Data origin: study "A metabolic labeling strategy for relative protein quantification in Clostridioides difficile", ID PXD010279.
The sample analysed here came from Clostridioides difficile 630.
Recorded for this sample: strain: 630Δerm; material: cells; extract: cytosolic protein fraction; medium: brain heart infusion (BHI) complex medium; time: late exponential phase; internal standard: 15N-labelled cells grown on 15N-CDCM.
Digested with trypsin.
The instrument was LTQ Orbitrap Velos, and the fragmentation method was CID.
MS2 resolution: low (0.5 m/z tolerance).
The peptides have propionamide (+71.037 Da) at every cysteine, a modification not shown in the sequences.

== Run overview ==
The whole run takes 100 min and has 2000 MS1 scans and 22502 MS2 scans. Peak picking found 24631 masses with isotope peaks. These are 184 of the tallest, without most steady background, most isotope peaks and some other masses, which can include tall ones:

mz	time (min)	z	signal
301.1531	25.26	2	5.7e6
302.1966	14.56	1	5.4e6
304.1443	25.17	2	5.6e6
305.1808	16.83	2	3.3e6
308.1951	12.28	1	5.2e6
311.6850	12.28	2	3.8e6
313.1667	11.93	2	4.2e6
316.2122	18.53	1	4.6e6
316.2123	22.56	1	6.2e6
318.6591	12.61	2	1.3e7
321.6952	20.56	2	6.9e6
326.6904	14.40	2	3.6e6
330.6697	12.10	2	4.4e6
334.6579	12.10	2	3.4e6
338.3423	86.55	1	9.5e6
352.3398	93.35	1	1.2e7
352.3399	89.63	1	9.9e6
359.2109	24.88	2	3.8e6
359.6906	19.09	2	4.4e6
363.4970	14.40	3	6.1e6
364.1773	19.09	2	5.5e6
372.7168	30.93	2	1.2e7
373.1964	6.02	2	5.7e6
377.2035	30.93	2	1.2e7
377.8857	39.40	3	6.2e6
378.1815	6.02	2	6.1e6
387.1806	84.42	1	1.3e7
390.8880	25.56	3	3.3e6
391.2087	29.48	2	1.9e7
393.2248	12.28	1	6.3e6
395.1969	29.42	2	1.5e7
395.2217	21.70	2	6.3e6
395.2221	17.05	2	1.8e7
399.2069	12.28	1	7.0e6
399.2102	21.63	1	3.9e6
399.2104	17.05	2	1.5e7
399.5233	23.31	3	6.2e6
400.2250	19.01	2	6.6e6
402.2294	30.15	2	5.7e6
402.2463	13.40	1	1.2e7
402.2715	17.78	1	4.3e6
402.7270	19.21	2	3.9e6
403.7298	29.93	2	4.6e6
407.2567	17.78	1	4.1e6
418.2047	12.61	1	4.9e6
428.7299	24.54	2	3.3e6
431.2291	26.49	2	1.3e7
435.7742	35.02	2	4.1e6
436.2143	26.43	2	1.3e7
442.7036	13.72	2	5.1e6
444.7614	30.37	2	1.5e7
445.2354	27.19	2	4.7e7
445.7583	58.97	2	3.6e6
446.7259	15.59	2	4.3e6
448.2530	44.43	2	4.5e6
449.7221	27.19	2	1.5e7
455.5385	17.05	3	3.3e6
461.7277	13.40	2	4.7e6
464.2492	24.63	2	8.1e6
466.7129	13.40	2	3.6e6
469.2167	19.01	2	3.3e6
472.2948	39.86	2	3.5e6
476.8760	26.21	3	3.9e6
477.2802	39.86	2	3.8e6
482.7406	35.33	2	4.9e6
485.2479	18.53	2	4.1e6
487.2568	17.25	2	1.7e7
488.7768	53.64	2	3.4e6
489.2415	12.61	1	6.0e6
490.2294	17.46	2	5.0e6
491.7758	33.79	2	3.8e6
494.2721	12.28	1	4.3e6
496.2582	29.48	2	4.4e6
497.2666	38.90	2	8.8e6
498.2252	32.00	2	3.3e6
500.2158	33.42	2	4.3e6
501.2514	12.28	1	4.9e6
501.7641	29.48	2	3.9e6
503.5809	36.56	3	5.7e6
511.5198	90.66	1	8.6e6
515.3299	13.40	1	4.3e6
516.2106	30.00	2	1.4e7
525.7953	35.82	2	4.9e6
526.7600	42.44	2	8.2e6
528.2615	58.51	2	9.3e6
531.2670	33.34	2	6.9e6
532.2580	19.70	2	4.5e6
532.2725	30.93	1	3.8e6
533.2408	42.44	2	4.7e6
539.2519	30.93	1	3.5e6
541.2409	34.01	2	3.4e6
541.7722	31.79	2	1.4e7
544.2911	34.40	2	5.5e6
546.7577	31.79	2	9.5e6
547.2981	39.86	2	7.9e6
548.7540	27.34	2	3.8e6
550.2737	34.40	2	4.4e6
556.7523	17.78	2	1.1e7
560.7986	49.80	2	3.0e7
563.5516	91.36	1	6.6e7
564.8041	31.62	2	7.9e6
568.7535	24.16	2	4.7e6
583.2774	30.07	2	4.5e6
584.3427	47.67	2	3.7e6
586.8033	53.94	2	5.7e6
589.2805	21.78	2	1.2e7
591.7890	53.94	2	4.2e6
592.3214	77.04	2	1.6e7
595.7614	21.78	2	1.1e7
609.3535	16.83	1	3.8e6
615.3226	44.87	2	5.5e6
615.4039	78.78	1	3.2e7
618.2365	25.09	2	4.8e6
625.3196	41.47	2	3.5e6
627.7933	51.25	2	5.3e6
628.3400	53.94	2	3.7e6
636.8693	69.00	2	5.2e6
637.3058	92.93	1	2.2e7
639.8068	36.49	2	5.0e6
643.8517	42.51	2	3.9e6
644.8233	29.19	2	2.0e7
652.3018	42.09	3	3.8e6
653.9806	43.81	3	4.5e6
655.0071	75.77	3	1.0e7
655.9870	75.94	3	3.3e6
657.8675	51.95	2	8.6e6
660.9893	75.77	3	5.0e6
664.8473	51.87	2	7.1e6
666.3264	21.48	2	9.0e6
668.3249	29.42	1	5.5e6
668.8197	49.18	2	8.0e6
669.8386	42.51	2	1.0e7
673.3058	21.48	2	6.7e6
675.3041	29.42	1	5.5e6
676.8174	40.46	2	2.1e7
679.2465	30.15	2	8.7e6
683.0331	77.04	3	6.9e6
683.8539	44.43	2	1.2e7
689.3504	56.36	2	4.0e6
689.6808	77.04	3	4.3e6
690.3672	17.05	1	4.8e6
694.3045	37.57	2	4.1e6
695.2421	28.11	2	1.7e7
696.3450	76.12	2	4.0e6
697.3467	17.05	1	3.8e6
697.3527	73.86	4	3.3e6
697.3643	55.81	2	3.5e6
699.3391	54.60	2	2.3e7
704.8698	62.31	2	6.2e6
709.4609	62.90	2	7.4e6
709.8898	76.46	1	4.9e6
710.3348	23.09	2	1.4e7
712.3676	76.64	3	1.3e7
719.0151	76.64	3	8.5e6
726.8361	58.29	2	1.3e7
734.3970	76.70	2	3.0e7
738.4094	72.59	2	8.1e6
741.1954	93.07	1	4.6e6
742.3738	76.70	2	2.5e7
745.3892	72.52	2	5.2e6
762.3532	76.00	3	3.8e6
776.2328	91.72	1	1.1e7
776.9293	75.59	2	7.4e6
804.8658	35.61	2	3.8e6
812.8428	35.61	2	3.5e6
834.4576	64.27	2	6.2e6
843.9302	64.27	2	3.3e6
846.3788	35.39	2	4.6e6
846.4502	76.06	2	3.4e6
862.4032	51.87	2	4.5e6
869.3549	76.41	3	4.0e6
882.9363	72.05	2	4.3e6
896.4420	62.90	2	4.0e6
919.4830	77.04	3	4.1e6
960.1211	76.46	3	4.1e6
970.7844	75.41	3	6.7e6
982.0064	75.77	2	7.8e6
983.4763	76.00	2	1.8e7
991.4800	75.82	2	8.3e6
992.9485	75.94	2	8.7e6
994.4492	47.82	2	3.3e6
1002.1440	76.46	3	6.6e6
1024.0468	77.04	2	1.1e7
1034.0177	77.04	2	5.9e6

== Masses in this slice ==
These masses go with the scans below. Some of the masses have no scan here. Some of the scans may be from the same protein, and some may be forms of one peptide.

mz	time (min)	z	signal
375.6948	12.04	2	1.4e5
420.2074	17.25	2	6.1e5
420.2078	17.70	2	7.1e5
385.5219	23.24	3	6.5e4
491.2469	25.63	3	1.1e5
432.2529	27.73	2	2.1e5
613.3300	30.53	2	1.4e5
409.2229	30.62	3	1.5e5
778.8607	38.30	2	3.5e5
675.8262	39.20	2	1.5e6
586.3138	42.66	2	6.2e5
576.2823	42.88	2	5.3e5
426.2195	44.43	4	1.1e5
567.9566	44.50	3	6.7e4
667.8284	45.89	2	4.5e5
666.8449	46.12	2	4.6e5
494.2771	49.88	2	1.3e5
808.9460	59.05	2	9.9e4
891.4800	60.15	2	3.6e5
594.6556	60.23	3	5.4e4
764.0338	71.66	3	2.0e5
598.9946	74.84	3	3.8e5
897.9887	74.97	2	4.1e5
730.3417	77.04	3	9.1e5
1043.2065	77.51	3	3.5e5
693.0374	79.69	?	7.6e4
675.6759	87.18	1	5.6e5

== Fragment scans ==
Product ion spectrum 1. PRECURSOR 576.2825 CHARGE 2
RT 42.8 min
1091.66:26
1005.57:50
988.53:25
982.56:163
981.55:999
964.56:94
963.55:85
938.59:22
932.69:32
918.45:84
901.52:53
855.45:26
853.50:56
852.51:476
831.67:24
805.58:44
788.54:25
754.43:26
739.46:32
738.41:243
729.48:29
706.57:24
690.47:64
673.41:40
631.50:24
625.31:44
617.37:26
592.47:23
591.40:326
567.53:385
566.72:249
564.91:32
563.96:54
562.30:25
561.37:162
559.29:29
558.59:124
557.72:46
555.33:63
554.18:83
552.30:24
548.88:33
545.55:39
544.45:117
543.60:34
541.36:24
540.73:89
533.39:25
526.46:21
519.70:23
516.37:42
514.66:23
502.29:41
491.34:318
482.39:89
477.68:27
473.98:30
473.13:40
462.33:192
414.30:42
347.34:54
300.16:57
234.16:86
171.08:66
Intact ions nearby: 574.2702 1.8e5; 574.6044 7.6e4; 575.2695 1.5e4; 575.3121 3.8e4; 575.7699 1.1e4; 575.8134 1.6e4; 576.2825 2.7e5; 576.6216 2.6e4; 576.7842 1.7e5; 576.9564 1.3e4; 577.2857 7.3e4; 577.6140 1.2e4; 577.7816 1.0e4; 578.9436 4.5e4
Peptide call: AVENFEDLSK
Confidence in the match: 0.99
Protein: Succinate-semialdehyde dehydrogenase (NAD(P)+) (sucD, Q185L7)
Matched peaks: 171.08 is b2; 234.16 is y2; 300.16 is b3; 347.34 is y3; 414.30 is b4; 462.33 is y4; 482.39 is y8-H2O(2+); 491.34 is y8(2+); 540.73 is y9(2+); 544.45 is b5-NH3; 545.55 is b5-NH3 13C; 561.37 is b5; 562.30 is b5 13C; 567.53 is precursor-H2O(2+); 591.40 is y5; 592.47 is y5 13C; 673.41 is b6-NH3; 690.47 is b6; 738.41 is y6; 739.46 is y6 13C; 852.51 is y7; 853.50 is y7 13C; 901.52 is b8-NH3; 918.45 is b8; 963.55 is y8-H2O; 964.56 is y8-NH3; 981.55 is y8; 982.56 is y8 13C; 988.53 is b9-NH3; 1005.57 is b9

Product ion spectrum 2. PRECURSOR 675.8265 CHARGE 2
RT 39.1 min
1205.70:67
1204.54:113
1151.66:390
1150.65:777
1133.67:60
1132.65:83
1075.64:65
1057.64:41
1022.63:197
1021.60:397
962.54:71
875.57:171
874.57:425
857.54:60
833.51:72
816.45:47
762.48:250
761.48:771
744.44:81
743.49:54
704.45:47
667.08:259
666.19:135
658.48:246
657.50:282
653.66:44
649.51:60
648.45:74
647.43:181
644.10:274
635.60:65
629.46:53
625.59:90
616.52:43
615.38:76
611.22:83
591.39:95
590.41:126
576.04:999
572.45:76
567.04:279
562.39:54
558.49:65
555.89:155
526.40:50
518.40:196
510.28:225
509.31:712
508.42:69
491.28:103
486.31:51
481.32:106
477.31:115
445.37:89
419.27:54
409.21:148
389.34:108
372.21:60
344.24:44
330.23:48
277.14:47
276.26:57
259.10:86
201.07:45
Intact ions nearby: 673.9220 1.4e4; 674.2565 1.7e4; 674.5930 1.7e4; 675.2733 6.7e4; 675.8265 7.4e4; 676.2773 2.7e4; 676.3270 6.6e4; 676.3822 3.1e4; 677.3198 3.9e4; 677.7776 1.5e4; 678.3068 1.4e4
Peptide call: TVEM[Oxidation]INEELEK
Confidence in the match: 0.99
Protein: Succinate-semialdehyde dehydrogenase (NAD(P)+) (sucD, Q185L7)
Matched peaks: 276.26 is y2; 330.23 is b3; 389.34 is y3; 477.31 is b4; 518.40 is y4; 562.39 is a5; 567.04 is y9-H2O(2+); 572.45 is b5-H2O; 576.04 is y9(2+); 590.41 is b5; 625.59 is y10(2+); 629.46 is y5-H2O; 647.43 is y5; 648.45 is y5 13C; 667.08 is precursor-H2O(2+); 704.45 is b6; 743.49 is y6-H2O; 744.44 is y6-NH3; 761.48 is y6; 762.48 is y6 13C; 816.45 is b7-NH3; 833.51 is b7; 857.54 is y7-NH3; 874.57 is y7; 875.57 is y7 13C; 962.54 is b8; 1021.60 is y8; 1022.63 is y8 13C; 1057.64 is b9-H2O; 1075.64 is b9; 1132.65 is y9-H2O; 1150.65 is y9; 1151.66 is y9 13C; 1204.54 is b10; 1205.70 is b10 13C

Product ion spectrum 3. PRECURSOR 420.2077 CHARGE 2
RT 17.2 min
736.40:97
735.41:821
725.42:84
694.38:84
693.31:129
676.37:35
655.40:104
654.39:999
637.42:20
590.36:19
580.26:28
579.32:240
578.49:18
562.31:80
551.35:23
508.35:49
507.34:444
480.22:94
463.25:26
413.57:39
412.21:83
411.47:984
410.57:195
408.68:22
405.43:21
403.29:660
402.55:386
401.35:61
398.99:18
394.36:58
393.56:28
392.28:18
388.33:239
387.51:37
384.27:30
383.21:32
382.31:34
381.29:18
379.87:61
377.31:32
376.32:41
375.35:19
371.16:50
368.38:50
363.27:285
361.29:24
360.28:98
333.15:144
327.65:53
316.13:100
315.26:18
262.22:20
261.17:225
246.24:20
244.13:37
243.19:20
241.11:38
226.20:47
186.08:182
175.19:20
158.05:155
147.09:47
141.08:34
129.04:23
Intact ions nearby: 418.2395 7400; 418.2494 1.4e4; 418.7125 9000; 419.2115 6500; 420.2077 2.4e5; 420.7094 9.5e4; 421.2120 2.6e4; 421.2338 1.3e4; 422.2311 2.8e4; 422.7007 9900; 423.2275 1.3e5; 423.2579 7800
Peptide call: NAM[Oxidation]FVNK
Confidence in the match: 0.99
Protein: Succinate-semialdehyde dehydrogenase (NAD(P)+) (sucD, Q185L7)
Matched peaks: 129.04 is y1-H2O; 147.09 is y1; 158.05 is a2; 186.08 is b2; 243.19 is y2-H2O; 244.13 is y2-NH3; 261.17 is y2; 316.13 is b3-NH3; 327.65 is y5(2+); 333.15 is b3; 360.28 is y3; 361.29 is y3 13C; 363.27 is y6(2+); 411.47 is precursor-H2O(2+); 463.25 is b4-NH3; 480.22 is b4; 507.34 is y4; 508.35 is y4 13C; 562.31 is b5-NH3; 579.32 is b5; 580.26 is b5 13C; 654.39 is y5; 655.40 is y5 13C; 676.37 is b6-NH3; 693.31 is b6; 725.42 is y6

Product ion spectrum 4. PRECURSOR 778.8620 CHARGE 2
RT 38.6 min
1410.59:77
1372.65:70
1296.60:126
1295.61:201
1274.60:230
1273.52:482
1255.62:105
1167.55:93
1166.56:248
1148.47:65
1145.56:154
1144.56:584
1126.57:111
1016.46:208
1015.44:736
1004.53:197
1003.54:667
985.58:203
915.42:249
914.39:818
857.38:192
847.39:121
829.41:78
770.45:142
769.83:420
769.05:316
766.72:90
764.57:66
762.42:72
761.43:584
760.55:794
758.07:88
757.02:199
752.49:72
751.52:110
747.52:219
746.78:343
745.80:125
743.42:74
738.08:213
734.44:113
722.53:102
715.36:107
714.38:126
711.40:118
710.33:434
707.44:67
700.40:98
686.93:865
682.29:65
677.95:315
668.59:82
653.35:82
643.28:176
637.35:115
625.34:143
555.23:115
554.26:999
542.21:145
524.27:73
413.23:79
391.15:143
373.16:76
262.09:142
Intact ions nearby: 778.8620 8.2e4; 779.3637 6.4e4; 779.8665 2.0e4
Peptide call: LAVEETGM[Oxidation]GVYEDK
Confidence in the match: 0.99
Protein: Succinate-semialdehyde dehydrogenase (NAD(P)+) (sucD, Q185L7)
Matched peaks: 262.09 is y2; 373.16 is y3-H2O; 391.15 is y3; 413.23 is b4; 524.27 is b5-H2O; 542.21 is b5; 554.26 is y4; 555.23 is y4 13C; 625.34 is b6-H2O; 637.35 is y11(2+); 643.28 is b6; 653.35 is y5; 677.95 is y12-H2O(2+); 682.29 is b7-H2O; 686.93 is y12(2+); 700.40 is b7; 710.33 is y6; 711.40 is y6 13C; 722.53 is y13(2+); 769.83 is precursor-H2O(2+); 829.41 is b8-H2O; 847.39 is b8; 857.38 is y7; 914.39 is y8; 915.42 is y8 13C; 1003.54 is b10; 1004.53 is b10 13C; 1015.44 is y9; 1016.46 is y9 13C; 1126.57 is y10-H2O; 1144.56 is y10; 1145.56 is y10 13C; 1148.47 is b11-H2O; 1166.56 is b11; 1167.55 is b11 13C; 1273.52 is y11; 1274.60 is y11 13C; 1295.61 is b12; 1296.60 is b12 13C; 1372.65 is y12; 1410.59 is b13

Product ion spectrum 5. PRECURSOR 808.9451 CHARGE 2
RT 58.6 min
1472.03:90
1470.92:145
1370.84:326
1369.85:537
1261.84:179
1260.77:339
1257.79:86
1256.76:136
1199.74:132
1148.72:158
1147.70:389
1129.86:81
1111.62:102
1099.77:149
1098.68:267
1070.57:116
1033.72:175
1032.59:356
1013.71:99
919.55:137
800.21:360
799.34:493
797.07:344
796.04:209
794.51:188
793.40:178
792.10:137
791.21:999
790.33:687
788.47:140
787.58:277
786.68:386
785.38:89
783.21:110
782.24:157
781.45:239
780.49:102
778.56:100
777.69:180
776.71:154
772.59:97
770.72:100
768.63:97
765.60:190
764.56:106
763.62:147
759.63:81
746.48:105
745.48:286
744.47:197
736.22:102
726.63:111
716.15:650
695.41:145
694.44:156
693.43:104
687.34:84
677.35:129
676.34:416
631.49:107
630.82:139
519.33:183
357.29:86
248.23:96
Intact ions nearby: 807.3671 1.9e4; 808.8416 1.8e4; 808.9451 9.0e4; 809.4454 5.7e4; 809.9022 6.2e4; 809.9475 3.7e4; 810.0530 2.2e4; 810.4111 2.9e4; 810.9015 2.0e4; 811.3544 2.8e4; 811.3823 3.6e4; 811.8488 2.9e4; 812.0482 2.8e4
Peptide call: SVGIIDIDRETGITK
Confidence in the match: 0.99
Protein: Succinate-semialdehyde dehydrogenase (NAD(P)+) (sucD, Q185L7)
Matched peaks: 248.23 is y2; 357.29 is b4; 519.33 is y5; 716.15 is y13(2+); 736.22 is b14(2+); 765.60 is y14(2+); 919.55 is y8; 1032.59 is y9; 1033.72 is y9 13C; 1098.68 is b10; 1099.77 is b10 13C; 1147.70 is y10; 1148.72 is y10 13C; 1199.74 is b11; 1256.76 is b12; 1257.79 is b12 13C; 1260.77 is y11; 1261.84 is y11 13C; 1369.85 is b13; 1370.84 is b13 13C; 1470.92 is b14; 1472.03 is b14 13C

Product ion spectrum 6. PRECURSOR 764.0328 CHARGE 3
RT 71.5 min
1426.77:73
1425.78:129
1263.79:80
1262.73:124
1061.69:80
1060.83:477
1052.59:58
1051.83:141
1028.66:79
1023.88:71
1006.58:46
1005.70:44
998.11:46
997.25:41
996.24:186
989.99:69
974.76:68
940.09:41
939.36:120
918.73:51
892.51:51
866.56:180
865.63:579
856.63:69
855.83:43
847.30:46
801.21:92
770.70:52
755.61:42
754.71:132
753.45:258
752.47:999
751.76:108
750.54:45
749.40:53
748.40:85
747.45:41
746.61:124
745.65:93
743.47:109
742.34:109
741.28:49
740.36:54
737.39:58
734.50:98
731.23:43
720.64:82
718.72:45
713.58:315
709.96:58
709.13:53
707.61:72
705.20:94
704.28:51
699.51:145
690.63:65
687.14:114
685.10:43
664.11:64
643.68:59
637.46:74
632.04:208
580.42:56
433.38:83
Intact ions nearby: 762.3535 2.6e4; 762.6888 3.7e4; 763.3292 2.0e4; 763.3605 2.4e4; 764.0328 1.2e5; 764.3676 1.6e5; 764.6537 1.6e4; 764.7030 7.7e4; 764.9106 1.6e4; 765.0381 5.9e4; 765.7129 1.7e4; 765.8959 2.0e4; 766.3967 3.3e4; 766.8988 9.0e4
Relative to scan 1, the neutral mass is about 1138.53 Da heavier. Shared peaks include that scan's b8 and b9. Shifted by that mass, divided by the ion's charge: scan 1's y8(2+) to 1060.83 (y17(2+) here).
Peptide call: AVENFEDLSKEYIN[Deamidated]GYIER
Confidence in the match: 0.98
Protein: Succinate-semialdehyde dehydrogenase (NAD(P)+) (sucD, Q185L7)
Matched peaks: 433.38 is y7(2+); 580.42 is y4; 632.04 is b11(2+); 637.46 is y5; 643.68 is y10(2+); 687.14 is y11(2+); 713.58 is b12(2+); 734.50 is y6-H2O or y12-H2O(2+); 743.47 is y12(2+); 752.47 is y6; 753.45 is y6 13C; 801.21 is y13(2+); 865.63 is y7 or y14(2+); 918.73 is b8; 939.36 is y15(2+); 996.24 is y16(2+); 1005.70 is b9; 1028.66 is y8; 1051.83 is y17-H2O(2+); 1060.83 is y17(2+); 1262.73 is b11; 1263.79 is b11 13C; 1425.78 is b12; 1426.77 is b12 13C

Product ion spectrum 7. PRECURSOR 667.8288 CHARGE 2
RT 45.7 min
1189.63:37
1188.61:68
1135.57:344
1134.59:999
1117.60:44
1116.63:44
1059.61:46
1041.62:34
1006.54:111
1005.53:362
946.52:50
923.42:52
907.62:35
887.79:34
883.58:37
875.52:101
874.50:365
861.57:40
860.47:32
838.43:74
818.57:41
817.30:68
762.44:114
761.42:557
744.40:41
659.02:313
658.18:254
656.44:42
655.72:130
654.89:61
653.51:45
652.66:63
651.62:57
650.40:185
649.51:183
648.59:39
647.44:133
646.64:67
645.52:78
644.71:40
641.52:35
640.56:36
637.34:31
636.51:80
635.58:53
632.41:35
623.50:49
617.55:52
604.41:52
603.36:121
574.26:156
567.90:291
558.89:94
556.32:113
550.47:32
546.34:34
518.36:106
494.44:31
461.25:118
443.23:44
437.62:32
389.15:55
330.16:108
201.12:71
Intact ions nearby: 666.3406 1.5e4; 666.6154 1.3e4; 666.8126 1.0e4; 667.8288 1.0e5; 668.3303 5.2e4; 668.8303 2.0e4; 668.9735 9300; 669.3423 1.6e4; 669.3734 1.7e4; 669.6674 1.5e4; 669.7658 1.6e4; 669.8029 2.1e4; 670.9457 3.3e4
Against scan 2, this peptide measures about 16.00 Da lighter. Recurring here: scan 2's b3, y3, y4, y5, y6 and y7. Shifted by that mass: scan 2's b4 to 461.25, b5 to 574.26, b7 to 817.30, b8 to 946.52, b9 to 1059.61.
Peptide call: TVEMINEELEK
Confidence in the match: 0.99
Protein: Succinate-semialdehyde dehydrogenase (NAD(P)+) (sucD, Q185L7)
Matched peaks: 201.12 is b2; 330.16 is b3; 389.15 is y3; 443.23 is b4-H2O; 461.25 is b4; 518.36 is y4; 546.34 is a5; 556.32 is b5-H2O; 558.89 is y9-H2O(2+); 567.90 is y9(2+); 574.26 is b5; 647.44 is y5; 648.59 is y5 13C; 659.02 is precursor-H2O(2+); 744.40 is y6-NH3; 761.42 is y6; 762.44 is y6 13C; 817.30 is b7; 874.50 is y7; 875.52 is y7 13C; 946.52 is b8; 1005.53 is y8; 1006.54 is y8 13C; 1041.62 is b9-H2O; 1059.61 is b9; 1116.63 is y9-H2O; 1134.59 is y9; 1135.57 is y9 13C; 1188.61 is b10; 1189.63 is b10 13C

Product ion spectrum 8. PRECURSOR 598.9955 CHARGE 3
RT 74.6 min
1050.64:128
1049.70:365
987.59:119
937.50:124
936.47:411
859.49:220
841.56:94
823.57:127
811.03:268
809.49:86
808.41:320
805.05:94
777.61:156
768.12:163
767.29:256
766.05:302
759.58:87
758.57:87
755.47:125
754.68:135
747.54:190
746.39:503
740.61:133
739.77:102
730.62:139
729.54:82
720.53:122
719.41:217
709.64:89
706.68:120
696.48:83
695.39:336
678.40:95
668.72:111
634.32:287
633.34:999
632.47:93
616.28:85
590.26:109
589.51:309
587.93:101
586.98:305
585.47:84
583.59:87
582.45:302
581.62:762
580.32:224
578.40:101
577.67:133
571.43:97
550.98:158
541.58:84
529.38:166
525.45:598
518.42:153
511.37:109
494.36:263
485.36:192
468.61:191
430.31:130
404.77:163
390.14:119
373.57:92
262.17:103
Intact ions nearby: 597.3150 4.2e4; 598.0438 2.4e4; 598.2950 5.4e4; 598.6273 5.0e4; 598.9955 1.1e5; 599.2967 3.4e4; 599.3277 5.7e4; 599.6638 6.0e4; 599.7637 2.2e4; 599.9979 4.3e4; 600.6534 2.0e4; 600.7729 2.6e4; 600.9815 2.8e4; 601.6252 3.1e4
Peptide call: IGAPENLIQILDQQSR
Confidence in the match: 0.99
Protein: Succinate-semialdehyde dehydrogenase (NAD(P)+) (sucD, Q185L7)
Matched peaks: 262.17 is y2; 390.14 is y3; 404.77 is b8(2+); 494.36 is y8(2+); 518.42 is y4; 525.45 is b10(2+); 550.98 is y9(2+); 581.62 is b11(2+); 616.28 is y5-NH3; 633.34 is y5; 634.32 is y5 13C; 678.40 is b7-NH3; 695.39 is b7; 696.48 is b7 13C; 746.39 is y6; 747.54 is y6 13C; 777.61 is y13(2+); 808.41 is b8; 809.49 is b8 13C; 811.03 is b15(2+); 841.56 is y15(2+) or y7-H2O; 859.49 is y7; 936.47 is b9; 937.50 is b9 13C; 987.59 is y8; 1049.70 is b10; 1050.64 is b10 13C

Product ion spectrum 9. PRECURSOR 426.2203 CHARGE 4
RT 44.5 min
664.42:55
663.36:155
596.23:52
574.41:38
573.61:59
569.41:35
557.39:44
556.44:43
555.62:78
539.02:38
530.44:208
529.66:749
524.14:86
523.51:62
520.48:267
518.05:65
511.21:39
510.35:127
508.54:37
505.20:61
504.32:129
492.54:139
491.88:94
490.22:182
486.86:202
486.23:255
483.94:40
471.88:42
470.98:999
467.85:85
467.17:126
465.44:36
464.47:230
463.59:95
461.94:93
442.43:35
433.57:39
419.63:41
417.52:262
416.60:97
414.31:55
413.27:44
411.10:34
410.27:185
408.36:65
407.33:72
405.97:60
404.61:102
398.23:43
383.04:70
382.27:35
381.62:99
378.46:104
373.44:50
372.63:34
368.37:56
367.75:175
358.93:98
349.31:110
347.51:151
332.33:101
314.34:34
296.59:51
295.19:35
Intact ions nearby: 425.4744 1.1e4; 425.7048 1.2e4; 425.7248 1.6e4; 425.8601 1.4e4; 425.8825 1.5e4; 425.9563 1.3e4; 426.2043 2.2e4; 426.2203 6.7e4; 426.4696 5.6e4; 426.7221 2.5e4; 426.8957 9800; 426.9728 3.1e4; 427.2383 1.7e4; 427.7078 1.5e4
Peptide call: SM[Oxidation]NKDAVGQSVHTIAK
Confidence in the match: 0.99
Protein: Succinate-semialdehyde dehydrogenase (NAD(P)+) (sucD, Q185L7)
Matched peaks: 332.33 is b6(2+); 349.31 is b3; 410.27 is b8(2+); 470.98 is y9(2+); 520.48 is y10(2+); 569.41 is y5; 663.36 is b6; 664.42 is b6 13C

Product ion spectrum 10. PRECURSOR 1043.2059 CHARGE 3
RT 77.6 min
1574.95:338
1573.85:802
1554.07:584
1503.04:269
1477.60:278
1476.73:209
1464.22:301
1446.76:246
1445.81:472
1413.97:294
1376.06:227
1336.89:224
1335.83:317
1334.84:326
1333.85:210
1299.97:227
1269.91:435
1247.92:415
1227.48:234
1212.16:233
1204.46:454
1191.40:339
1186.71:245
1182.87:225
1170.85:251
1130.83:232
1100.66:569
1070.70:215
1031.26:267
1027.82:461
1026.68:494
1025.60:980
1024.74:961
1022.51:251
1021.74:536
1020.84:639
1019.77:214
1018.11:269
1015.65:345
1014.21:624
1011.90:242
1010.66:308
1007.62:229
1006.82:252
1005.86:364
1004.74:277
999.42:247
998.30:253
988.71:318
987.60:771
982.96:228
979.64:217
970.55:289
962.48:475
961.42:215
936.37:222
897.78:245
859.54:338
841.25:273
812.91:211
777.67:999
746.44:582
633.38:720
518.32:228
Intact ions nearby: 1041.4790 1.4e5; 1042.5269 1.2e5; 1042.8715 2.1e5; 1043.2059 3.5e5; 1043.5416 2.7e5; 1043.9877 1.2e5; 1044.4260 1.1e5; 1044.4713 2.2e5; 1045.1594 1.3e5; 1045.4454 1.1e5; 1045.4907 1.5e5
Peptide call: TVEM[Oxidation]INEELEKIGAPENLIQILDQQSR with an M+1 precursor
Confidence in the match: 0.99
Protein: Succinate-semialdehyde dehydrogenase (NAD(P)+) (sucD, Q185L7)
Matched peaks: 518.32 is y4; 633.38 is y5; 746.44 is y6; 777.67 is y13(2+); 812.91 is y14(2+); 859.54 is y7; 962.48 is b8; 987.60 is y8; 988.71 is y8 13C; 1014.21 is b18(2+); 1070.70 is b19(2+); 1100.66 is y9; 1191.40 is b21(2+); 1204.46 is b10; 1212.16 is y21(2+); 1247.92 is b22(2+); 1445.81 is b12; 1446.76 is b12 13C; 1464.22 is y25(2+); 1476.73 is b26(2+); 1573.85 is b14; 1574.95 is b14 13C

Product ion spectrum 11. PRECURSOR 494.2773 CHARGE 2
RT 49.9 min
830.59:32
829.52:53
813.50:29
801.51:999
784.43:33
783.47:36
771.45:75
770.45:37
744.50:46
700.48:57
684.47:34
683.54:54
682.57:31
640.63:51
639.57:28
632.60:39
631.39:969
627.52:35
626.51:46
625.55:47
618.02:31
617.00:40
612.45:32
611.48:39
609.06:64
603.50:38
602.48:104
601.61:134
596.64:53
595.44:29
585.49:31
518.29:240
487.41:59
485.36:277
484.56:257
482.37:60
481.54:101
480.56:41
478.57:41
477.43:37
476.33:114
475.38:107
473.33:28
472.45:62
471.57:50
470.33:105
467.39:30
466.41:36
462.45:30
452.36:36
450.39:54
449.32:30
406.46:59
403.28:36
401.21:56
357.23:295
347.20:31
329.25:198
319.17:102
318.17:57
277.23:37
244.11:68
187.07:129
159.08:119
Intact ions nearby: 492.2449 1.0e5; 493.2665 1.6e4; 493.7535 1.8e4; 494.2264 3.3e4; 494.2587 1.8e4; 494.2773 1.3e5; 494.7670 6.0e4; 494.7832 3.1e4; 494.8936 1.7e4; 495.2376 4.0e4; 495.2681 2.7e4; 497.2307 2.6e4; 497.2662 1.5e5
Compared with scan 5, this peptide measures about 629.34 Da lighter. Shared peaks include that scan's b4. Shifted by that mass: that scan's y9 to 403.28 (y3 here), y10 to 518.29 (y4 here), y11 to 631.39 (y5 here).
Peptide call: SVGIIDIDR
Confidence in the match: 0.99
Protein: Succinate-semialdehyde dehydrogenase (NAD(P)+) (sucD, Q185L7)
Matched peaks: 159.08 is a2; 187.07 is b2; 244.11 is b3; 329.25 is a4; 357.23 is b4; 403.28 is y3; 452.36 is b5-H2O; 470.33 is b5; 485.36 is precursor-H2O(2+); 518.29 is y4; 585.49 is b6; 631.39 is y5; 744.50 is y6; 783.47 is y7-H2O; 801.51 is y7; 813.50 is b8

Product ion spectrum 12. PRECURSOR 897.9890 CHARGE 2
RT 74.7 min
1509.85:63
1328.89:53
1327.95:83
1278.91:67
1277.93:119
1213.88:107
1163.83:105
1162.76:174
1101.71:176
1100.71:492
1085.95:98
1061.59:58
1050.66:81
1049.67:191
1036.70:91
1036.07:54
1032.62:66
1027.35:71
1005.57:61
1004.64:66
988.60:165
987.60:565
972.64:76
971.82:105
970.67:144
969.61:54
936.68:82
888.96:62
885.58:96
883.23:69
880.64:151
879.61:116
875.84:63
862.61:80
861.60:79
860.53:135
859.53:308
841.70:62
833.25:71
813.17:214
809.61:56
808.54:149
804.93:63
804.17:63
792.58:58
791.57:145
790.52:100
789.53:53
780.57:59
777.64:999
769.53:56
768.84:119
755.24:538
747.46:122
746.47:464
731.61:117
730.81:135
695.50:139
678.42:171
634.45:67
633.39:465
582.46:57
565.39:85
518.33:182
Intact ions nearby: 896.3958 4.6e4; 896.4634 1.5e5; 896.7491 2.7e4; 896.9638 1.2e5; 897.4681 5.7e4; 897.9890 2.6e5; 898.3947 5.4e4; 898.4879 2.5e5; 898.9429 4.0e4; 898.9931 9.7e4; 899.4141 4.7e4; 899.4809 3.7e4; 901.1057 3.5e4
Same neutral mass as scan 8, in a different charge state and at about the same time. Shared peaks include that scan's b9, b10, y4, y5, y6, y7, y8 and y13(2+).
Peptide call: IGAPENLIQILDQQSR
Confidence in the match: 0.99
Protein: Succinate-semialdehyde dehydrogenase (NAD(P)+) (sucD, Q185L7)
Matched peaks: 518.33 is y4; 565.39 is b6-NH3; 582.46 is b6; 633.39 is y5; 634.45 is y5 13C; 678.42 is b7-NH3; 695.50 is b7; 746.47 is y6; 747.46 is y6 13C; 777.64 is y13(2+); 780.57 is a8; 790.52 is b8-H2O; 791.57 is b8-NH3; 792.58 is b8-NH3 13C; 808.54 is b8; 809.61 is b8 13C; 813.17 is y14(2+); 859.53 is y7; 860.53 is y7 13C; 936.68 is b9; 969.61 is y8-H2O; 970.67 is y8-NH3; 971.82 is y8-NH3 13C; 987.60 is y8; 988.60 is y8 13C; 1032.62 is b10-NH3; 1049.67 is b10; 1050.66 is b10 13C; 1100.71 is y9; 1101.71 is y9 13C; 1162.76 is b11; 1163.83 is b11 13C; 1213.88 is y10; 1277.93 is b12; 1278.91 is b12 13C; 1327.95 is y11; 1328.89 is y11 13C

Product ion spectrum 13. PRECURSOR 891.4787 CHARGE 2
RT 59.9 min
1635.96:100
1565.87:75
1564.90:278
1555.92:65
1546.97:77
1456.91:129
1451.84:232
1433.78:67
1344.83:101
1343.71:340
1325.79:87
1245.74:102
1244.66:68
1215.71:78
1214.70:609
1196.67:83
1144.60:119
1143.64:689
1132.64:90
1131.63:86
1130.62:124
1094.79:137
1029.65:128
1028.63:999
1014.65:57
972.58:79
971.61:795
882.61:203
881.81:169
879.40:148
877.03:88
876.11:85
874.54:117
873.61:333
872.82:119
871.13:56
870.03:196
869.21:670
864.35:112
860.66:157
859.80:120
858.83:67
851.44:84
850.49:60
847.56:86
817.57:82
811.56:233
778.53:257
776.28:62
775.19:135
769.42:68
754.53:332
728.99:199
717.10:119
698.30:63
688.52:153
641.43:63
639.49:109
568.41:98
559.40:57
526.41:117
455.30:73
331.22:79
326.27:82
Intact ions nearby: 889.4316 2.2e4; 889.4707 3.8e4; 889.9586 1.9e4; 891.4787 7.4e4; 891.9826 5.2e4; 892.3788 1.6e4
Peptide call: IIVIEADGPGEEDIIAK
Confidence in the match: 0.99
Protein: Succinate-semialdehyde dehydrogenase (NAD(P)+) (sucD, Q185L7)
Matched peaks: 326.27 is b3; 331.22 is y3; 559.40 is y5; 568.41 is b5; 639.49 is b6; 688.52 is y6; 728.99 is y14(2+); 754.53 is b7; 769.42 is y15-H2O(2+); 778.53 is y15(2+); 811.56 is b8; 817.57 is y7; 874.54 is y8; 882.61 is precursor-H2O(2+); 971.61 is y9; 972.58 is y9 13C; 1028.63 is y10; 1029.65 is y10 13C; 1094.79 is b11; 1143.64 is y11; 1144.60 is y11 13C; 1196.67 is y12-H2O; 1214.70 is y12; 1215.71 is y12 13C; 1325.79 is y13-H2O; 1343.71 is y13; 1344.83 is y13 13C; 1433.78 is b14-H2O; 1451.84 is b14; 1456.91 is y14; 1546.97 is b15-H2O; 1555.92 is y15; 1564.90 is b15; 1565.87 is b15 13C; 1635.96 is b16

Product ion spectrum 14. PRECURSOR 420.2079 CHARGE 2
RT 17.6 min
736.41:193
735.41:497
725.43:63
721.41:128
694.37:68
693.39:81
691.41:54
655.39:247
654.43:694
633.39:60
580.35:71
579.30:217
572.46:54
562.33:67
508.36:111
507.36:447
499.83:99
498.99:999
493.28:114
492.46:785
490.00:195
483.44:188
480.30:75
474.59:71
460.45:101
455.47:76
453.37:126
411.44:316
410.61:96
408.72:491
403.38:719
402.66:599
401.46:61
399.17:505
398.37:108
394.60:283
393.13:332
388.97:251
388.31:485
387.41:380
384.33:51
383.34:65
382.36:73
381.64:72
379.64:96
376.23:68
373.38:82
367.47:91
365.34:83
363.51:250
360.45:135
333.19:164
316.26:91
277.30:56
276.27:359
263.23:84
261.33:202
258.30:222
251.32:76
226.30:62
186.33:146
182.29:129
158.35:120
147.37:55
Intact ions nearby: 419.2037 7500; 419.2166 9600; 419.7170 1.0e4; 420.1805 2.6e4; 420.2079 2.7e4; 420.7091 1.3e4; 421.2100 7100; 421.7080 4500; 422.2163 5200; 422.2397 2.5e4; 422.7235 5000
Same precursor as scan 3 and at about the same time. The peaks in common include that scan's b4, b5, b6, y2, y4, y5, y6 and y6(2+).
Peptide call: NAM[Oxidation]FVNK
Confidence in the match: 0.99
Protein: Succinate-semialdehyde dehydrogenase (NAD(P)+) (sucD, Q185L7)
Matched peaks: 261.33 is y2; 333.19 is b3; 363.51 is y6(2+); 411.44 is precursor-H2O(2+); 480.30 is b4; 507.36 is y4; 508.36 is y4 13C; 562.33 is b5-NH3; 579.30 is b5; 580.35 is b5 13C; 654.43 is y5; 655.39 is y5 13C; 693.39 is b6; 725.43 is y6

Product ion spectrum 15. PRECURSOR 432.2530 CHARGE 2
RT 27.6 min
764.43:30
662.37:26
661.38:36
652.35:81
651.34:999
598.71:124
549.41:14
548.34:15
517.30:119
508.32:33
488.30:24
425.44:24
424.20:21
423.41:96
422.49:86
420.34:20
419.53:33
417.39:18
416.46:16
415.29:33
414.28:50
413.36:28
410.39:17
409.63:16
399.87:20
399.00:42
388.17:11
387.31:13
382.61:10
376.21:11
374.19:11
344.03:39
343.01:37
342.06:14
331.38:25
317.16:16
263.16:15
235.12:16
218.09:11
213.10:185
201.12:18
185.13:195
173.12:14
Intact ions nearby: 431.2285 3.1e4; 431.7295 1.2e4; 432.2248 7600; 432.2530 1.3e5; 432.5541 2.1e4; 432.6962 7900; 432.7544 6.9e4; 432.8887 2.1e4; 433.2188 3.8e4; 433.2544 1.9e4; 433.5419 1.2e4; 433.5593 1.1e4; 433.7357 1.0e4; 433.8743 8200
Peptide call: VIYNNLK
Confidence in the match: 0.90
Protein: Succinate-semialdehyde dehydrogenase (NAD(P)+) (sucD, Q185L7)
Matched peaks: 185.13 is a2; 213.10 is b2; 423.41 is precursor-H2O(2+); 488.30 is y4; 651.34 is y5; 652.35 is y5 13C; 764.43 is y6

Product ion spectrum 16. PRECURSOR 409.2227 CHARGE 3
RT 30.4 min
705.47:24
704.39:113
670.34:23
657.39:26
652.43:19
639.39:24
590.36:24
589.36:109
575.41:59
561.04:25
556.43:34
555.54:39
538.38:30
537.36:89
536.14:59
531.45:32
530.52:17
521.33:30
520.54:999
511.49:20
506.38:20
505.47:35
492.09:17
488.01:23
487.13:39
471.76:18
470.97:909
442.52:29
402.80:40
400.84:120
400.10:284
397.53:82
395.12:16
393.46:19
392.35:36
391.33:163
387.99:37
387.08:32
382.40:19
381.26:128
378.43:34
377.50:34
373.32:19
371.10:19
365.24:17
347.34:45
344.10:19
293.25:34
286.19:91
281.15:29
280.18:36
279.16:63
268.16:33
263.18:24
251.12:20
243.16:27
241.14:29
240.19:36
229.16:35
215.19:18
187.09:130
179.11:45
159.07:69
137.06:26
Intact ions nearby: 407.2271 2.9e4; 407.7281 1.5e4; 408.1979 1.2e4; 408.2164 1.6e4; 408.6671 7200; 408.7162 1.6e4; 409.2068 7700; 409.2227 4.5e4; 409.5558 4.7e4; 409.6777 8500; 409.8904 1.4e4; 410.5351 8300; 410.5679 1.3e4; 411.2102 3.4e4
Relative to scan 9, this peptide measures about 476.21 Da lighter. Shared peaks include scan 9's y9(2+) and y10(2+). Shifted by that mass: that scan's b6 to 187.09 (b2 here).
Peptide call: DAVGQSVHTIAK
Confidence in the match: 0.90
Protein: Succinate-semialdehyde dehydrogenase (NAD(P)+) (sucD, Q185L7)
Matched peaks: 159.07 is a2; 187.09 is b2; 268.16 is b3-H2O; 286.19 is b3; 378.43 is y7(2+); 397.53 is b8(2+); 470.97 is y9(2+); 520.54 is y10(2+); 657.39 is b7

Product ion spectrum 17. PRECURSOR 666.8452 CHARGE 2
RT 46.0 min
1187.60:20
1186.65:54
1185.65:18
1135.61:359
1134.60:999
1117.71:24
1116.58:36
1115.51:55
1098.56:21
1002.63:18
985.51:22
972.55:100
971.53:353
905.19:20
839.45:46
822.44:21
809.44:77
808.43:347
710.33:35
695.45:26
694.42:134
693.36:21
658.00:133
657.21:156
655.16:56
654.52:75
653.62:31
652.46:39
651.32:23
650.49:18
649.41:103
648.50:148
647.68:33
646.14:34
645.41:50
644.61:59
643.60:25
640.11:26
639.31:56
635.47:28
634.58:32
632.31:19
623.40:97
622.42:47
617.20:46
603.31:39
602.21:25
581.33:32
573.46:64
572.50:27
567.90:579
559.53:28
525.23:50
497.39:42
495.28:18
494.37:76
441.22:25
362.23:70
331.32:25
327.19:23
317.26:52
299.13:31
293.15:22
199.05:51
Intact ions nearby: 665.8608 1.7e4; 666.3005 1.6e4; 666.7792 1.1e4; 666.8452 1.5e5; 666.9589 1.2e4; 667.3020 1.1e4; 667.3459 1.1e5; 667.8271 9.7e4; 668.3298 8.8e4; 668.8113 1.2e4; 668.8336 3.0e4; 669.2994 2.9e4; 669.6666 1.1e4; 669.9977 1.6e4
Peptide call: VVYYNAEYLAK
Confidence in the match: 0.99
Protein: Succinate-semialdehyde dehydrogenase (NAD(P)+) (sucD, Q185L7)
Matched peaks: 199.05 is b2; 331.32 is y3; 362.23 is b3; 494.37 is y4; 495.28 is y4 13C; 497.39 is a4; 525.23 is b4; 567.90 is y9(2+); 623.40 is y5; 639.31 is b5; 693.36 is b6-NH3; 694.42 is y6; 695.45 is y6 13C; 710.33 is b6; 808.43 is y7; 809.44 is y7 13C; 822.44 is b7-NH3; 839.45 is b7; 971.53 is y8; 972.55 is y8 13C; 985.51 is b8-NH3; 1002.63 is b8; 1098.56 is b9-NH3; 1115.51 is b9; 1134.60 is y9; 1135.61 is y9 13C; 1186.65 is b10; 1187.60 is b10 13C

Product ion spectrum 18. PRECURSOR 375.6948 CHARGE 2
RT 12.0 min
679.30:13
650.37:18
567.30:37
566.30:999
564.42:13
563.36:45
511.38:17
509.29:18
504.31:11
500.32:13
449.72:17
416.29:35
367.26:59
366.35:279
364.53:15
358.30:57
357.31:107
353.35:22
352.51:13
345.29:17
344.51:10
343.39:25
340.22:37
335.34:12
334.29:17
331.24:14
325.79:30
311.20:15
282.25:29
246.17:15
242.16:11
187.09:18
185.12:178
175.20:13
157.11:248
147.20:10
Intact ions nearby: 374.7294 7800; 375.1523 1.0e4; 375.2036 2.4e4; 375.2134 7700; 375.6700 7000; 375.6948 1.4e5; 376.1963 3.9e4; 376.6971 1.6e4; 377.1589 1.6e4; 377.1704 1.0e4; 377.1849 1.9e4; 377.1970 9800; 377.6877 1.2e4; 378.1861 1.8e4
Peptide call: AIGCSTK
Confidence in the match: 0.99
Protein: Succinate-semialdehyde dehydrogenase (NAD(P)+) (sucD, Q185L7)
Matched peaks: 157.11 is a2; 185.12 is b2; 340.22 is y6(2+); 366.35 is precursor-H2O(2+); 416.29 is b4; 566.30 is y5; 567.30 is y5 13C

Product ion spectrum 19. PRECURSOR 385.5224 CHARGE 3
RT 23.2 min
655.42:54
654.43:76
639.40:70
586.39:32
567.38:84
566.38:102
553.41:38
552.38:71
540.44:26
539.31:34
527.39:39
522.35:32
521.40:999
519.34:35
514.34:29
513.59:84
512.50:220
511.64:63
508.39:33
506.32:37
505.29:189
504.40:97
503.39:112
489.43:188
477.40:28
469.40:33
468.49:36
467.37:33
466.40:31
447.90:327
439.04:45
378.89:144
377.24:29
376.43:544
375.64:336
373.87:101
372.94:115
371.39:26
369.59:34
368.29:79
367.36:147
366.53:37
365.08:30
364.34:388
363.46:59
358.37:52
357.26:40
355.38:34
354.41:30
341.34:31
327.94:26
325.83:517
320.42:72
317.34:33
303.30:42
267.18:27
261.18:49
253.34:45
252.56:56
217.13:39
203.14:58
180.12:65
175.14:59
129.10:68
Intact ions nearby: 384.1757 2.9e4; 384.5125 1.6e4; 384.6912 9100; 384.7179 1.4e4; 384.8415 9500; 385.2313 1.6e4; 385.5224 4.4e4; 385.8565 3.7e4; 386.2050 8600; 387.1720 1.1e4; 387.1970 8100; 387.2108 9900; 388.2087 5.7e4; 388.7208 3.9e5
Peptide call: IM[Oxidation]DEFKNNK
Confidence in the match: 0.99
Protein: Succinate-semialdehyde dehydrogenase (NAD(P)+) (sucD, Q185L7)
Matched peaks: 325.83 is y5(2+); 375.64 is y3; 376.43 is b3; 377.24 is b3 13C; 447.90 is y7(2+) or b7(2+); 503.39 is y4; 505.29 is b4; 506.32 is b4 13C; 512.50 is y8-H2O(2+); 521.40 is y8(2+)

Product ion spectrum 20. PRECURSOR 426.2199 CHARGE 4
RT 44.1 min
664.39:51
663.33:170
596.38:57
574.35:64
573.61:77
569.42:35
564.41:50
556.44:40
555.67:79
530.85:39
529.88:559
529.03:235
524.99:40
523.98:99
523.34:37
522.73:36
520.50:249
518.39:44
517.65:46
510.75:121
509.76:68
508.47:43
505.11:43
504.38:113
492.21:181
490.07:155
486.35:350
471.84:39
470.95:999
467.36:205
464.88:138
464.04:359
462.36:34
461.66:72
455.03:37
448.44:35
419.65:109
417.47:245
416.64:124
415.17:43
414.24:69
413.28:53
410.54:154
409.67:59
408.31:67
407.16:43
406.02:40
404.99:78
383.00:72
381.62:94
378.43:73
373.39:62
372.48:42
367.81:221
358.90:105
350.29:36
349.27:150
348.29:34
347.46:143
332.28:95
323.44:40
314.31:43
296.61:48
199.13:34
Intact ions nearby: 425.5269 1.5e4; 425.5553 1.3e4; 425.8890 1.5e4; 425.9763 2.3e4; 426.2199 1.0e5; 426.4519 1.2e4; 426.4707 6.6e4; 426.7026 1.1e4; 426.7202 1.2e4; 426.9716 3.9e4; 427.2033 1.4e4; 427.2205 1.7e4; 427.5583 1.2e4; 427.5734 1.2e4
The same precursor as scan 9 and at about the same time. Shared peaks include scan 9's b3, b6, b6(2+), b8(2+), y5, y9(2+) and y10(2+).
Peptide call: SM[Oxidation]NKDAVGQSVHTIAK
Confidence in the match: 0.99
Protein: Succinate-semialdehyde dehydrogenase (NAD(P)+) (sucD, Q185L7)
Matched peaks: 332.28 is b6(2+); 347.46 is y10(3+); 349.27 is b3; 350.29 is b3 13C; 381.62 is b7(2+); 410.54 is b8(2+); 470.95 is y9(2+); 520.50 is y10(2+); 569.42 is y5; 663.33 is b6; 664.39 is b6 13C

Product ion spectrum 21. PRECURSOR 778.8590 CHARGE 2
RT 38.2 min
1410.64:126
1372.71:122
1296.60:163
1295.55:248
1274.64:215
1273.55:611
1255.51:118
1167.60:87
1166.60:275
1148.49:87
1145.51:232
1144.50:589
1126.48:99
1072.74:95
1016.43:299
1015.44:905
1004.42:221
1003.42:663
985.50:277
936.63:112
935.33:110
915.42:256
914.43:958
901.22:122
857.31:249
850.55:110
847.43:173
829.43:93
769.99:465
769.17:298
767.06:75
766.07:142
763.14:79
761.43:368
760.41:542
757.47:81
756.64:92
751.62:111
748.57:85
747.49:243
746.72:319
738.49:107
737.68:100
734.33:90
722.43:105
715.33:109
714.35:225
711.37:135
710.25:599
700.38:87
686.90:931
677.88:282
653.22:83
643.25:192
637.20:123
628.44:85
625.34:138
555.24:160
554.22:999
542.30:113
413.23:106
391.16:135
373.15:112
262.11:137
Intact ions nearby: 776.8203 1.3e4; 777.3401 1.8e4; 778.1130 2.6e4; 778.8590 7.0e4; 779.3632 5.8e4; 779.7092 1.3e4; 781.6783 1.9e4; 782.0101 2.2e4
The same precursor as scan 4 and at about the same time. Recurring here: that scan's y8, y9, y10, y11, y11(2+), y12, y12(2+) and y13(2+).
Peptide call: LAVEETGM[Oxidation]GVYEDK
Confidence in the match: 0.99
Protein: Succinate-semialdehyde dehydrogenase (NAD(P)+) (sucD, Q185L7)
Matched peaks: 262.11 is y2; 373.15 is y3-H2O; 391.16 is y3; 413.23 is b4; 542.30 is b5; 554.22 is y4; 555.24 is y4 13C; 625.34 is b6-H2O; 637.20 is y11(2+); 643.25 is b6; 653.22 is y5; 686.90 is y12(2+); 700.38 is b7; 710.25 is y6; 711.37 is y6 13C; 722.43 is y13(2+); 769.99 is precursor-H2O(2+); 829.43 is b8-H2O; 847.43 is b8; 857.31 is y7; 914.43 is y8; 915.42 is y8 13C; 985.50 is b10-H2O; 1003.42 is b10; 1004.42 is b10 13C; 1015.44 is y9; 1016.43 is y9 13C; 1126.48 is y10-H2O; 1144.50 is y10; 1145.51 is y10 13C; 1148.49 is b11-H2O; 1166.60 is b11; 1167.60 is b11 13C; 1255.51 is y11-H2O; 1273.55 is y11; 1274.64 is y11 13C; 1295.55 is b12; 1296.60 is b12 13C; 1372.71 is y12; 1410.64 is b13

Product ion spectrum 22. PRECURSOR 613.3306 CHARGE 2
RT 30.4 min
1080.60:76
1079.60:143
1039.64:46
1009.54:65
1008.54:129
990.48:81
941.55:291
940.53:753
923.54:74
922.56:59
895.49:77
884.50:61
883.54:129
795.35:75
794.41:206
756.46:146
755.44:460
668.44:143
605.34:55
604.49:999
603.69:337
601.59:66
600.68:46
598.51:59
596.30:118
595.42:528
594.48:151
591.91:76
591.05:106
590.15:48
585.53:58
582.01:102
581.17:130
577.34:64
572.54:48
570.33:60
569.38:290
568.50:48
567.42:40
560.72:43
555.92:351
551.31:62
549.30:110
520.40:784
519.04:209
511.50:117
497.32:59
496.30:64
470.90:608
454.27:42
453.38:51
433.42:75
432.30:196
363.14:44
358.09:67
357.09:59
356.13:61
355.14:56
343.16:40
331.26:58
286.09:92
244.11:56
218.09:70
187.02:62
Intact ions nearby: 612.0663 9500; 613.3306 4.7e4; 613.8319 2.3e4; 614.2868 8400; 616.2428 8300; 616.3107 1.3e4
Same neutral mass as scan 16, in a different charge state and at about the same time. Recurring here: scan 16's b2, b3, y9(2+) and y10(2+).
Peptide call: DAVGQSVHTIAK
Confidence in the match: 0.99
Protein: Succinate-semialdehyde dehydrogenase (NAD(P)+) (sucD, Q185L7)
Matched peaks: 187.02 is b2; 218.09 is y2; 286.09 is b3; 331.26 is y3; 343.16 is b4; 432.30 is y4; 433.42 is y4 13C; 453.38 is b5-H2O; 470.90 is y9(2+); 511.50 is y10-H2O(2+); 520.40 is y10(2+); 551.31 is y5-H2O; 555.92 is y11(2+); 569.38 is y5; 570.33 is y5 13C; 604.49 is precursor-H2O(2+); 668.44 is y6; 755.44 is y7; 756.46 is y7 13C; 794.41 is b8; 795.35 is b8 13C; 883.54 is y8; 884.50 is y8 13C; 895.49 is b9; 922.56 is y9-H2O; 923.54 is y9-NH3; 940.53 is y9; 941.55 is y9 13C; 990.48 is b10-H2O; 1008.54 is b10; 1009.54 is b10 13C; 1039.64 is y10; 1079.60 is b11; 1080.60 is b11 13C

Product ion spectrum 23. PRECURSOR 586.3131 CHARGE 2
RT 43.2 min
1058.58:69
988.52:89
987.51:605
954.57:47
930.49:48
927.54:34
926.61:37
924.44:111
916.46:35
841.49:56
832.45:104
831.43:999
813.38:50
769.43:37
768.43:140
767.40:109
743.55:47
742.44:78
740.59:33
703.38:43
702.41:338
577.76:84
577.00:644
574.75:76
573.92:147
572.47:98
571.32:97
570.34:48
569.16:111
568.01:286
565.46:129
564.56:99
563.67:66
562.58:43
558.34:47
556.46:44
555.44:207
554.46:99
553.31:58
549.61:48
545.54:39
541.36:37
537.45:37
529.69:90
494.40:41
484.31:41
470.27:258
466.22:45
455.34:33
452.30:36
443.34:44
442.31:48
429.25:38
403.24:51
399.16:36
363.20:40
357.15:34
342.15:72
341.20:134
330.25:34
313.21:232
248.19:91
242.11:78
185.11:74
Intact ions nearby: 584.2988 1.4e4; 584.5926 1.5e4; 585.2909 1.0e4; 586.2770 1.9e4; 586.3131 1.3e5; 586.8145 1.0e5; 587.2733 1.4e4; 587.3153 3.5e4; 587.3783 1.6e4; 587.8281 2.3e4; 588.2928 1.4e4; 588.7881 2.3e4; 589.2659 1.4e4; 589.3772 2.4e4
Peptide call: IAGVEIPEDTK
Confidence in the match: 0.99
Protein: Succinate-semialdehyde dehydrogenase (NAD(P)+) (sucD, Q185L7)
Matched peaks: 185.11 is b2; 242.11 is b3; 248.19 is y2; 313.21 is a4; 341.20 is b4; 363.20 is y3; 442.31 is a5; 452.30 is b5-H2O; 470.27 is b5; 494.40 is y9(2+); 529.69 is y10(2+); 571.32 is y5-H2O; 577.00 is precursor-H2O(2+); 702.41 is y6; 703.38 is y6 13C; 813.38 is y7-H2O; 831.43 is y7; 832.45 is y7 13C; 924.44 is b9; 930.49 is y8; 987.51 is y9; 988.52 is y9 13C; 1058.58 is y10

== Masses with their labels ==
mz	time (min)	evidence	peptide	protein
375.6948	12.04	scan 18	AIGCSTK	sucD
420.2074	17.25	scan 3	NAM[Oxidation]FVNK	sucD
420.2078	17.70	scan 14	NAM[Oxidation]FVNK	sucD
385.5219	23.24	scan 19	IM[Oxidation]DEFKNNK	sucD
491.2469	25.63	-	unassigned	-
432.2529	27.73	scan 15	VIYNNLK	sucD
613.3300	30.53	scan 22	DAVGQSVHTIAK	sucD
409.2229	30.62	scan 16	DAVGQSVHTIAK	sucD
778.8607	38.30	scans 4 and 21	LAVEETGM[Oxidation]GVYEDK	sucD
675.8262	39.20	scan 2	TVEM[Oxidation]INEELEK	sucD
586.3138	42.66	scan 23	IAGVEIPEDTK	sucD
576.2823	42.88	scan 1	AVENFEDLSK	sucD
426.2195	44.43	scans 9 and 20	SM[Oxidation]NKDAVGQSVHTIAK	sucD
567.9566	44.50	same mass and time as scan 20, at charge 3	SM[Oxidation]NKDAVGQSVHTIAK	sucD
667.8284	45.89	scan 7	TVEMINEELEK	sucD
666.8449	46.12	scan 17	VVYYNAEYLAK	sucD
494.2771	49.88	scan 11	SVGIIDIDR	sucD
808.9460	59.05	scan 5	SVGIIDIDRETGITK	sucD
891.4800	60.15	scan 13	IIVIEADGPGEEDIIAK	sucD
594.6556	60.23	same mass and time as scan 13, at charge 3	IIVIEADGPGEEDIIAK	sucD
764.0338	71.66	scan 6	AVENFEDLSKEYIN[Deamidated]GYIER	sucD
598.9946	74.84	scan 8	IGAPENLIQILDQQSR	sucD
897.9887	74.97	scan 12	IGAPENLIQILDQQSR	sucD
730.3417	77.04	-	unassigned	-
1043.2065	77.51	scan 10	TVEM[Oxidation]INEELEKIGAPENLIQILDQQSR with an M+1 precursor	sucD
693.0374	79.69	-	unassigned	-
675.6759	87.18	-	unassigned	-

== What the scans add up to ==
- Scans 1, 2, 3, 4, 5, 6, 7, 8, 9, 10, 11, 12, 13, 14, 15, 16, 17, 18, 19, 20, 21, 22 and 23: 17 peptides of Succinate-semialdehyde dehydrogenase (NAD(P)+) (sucD, Q185L7). These scans cover residues 4-22, 48-72, 82-88, 92-106, 149-182, 267-275 and 290-340 of its 463 residues.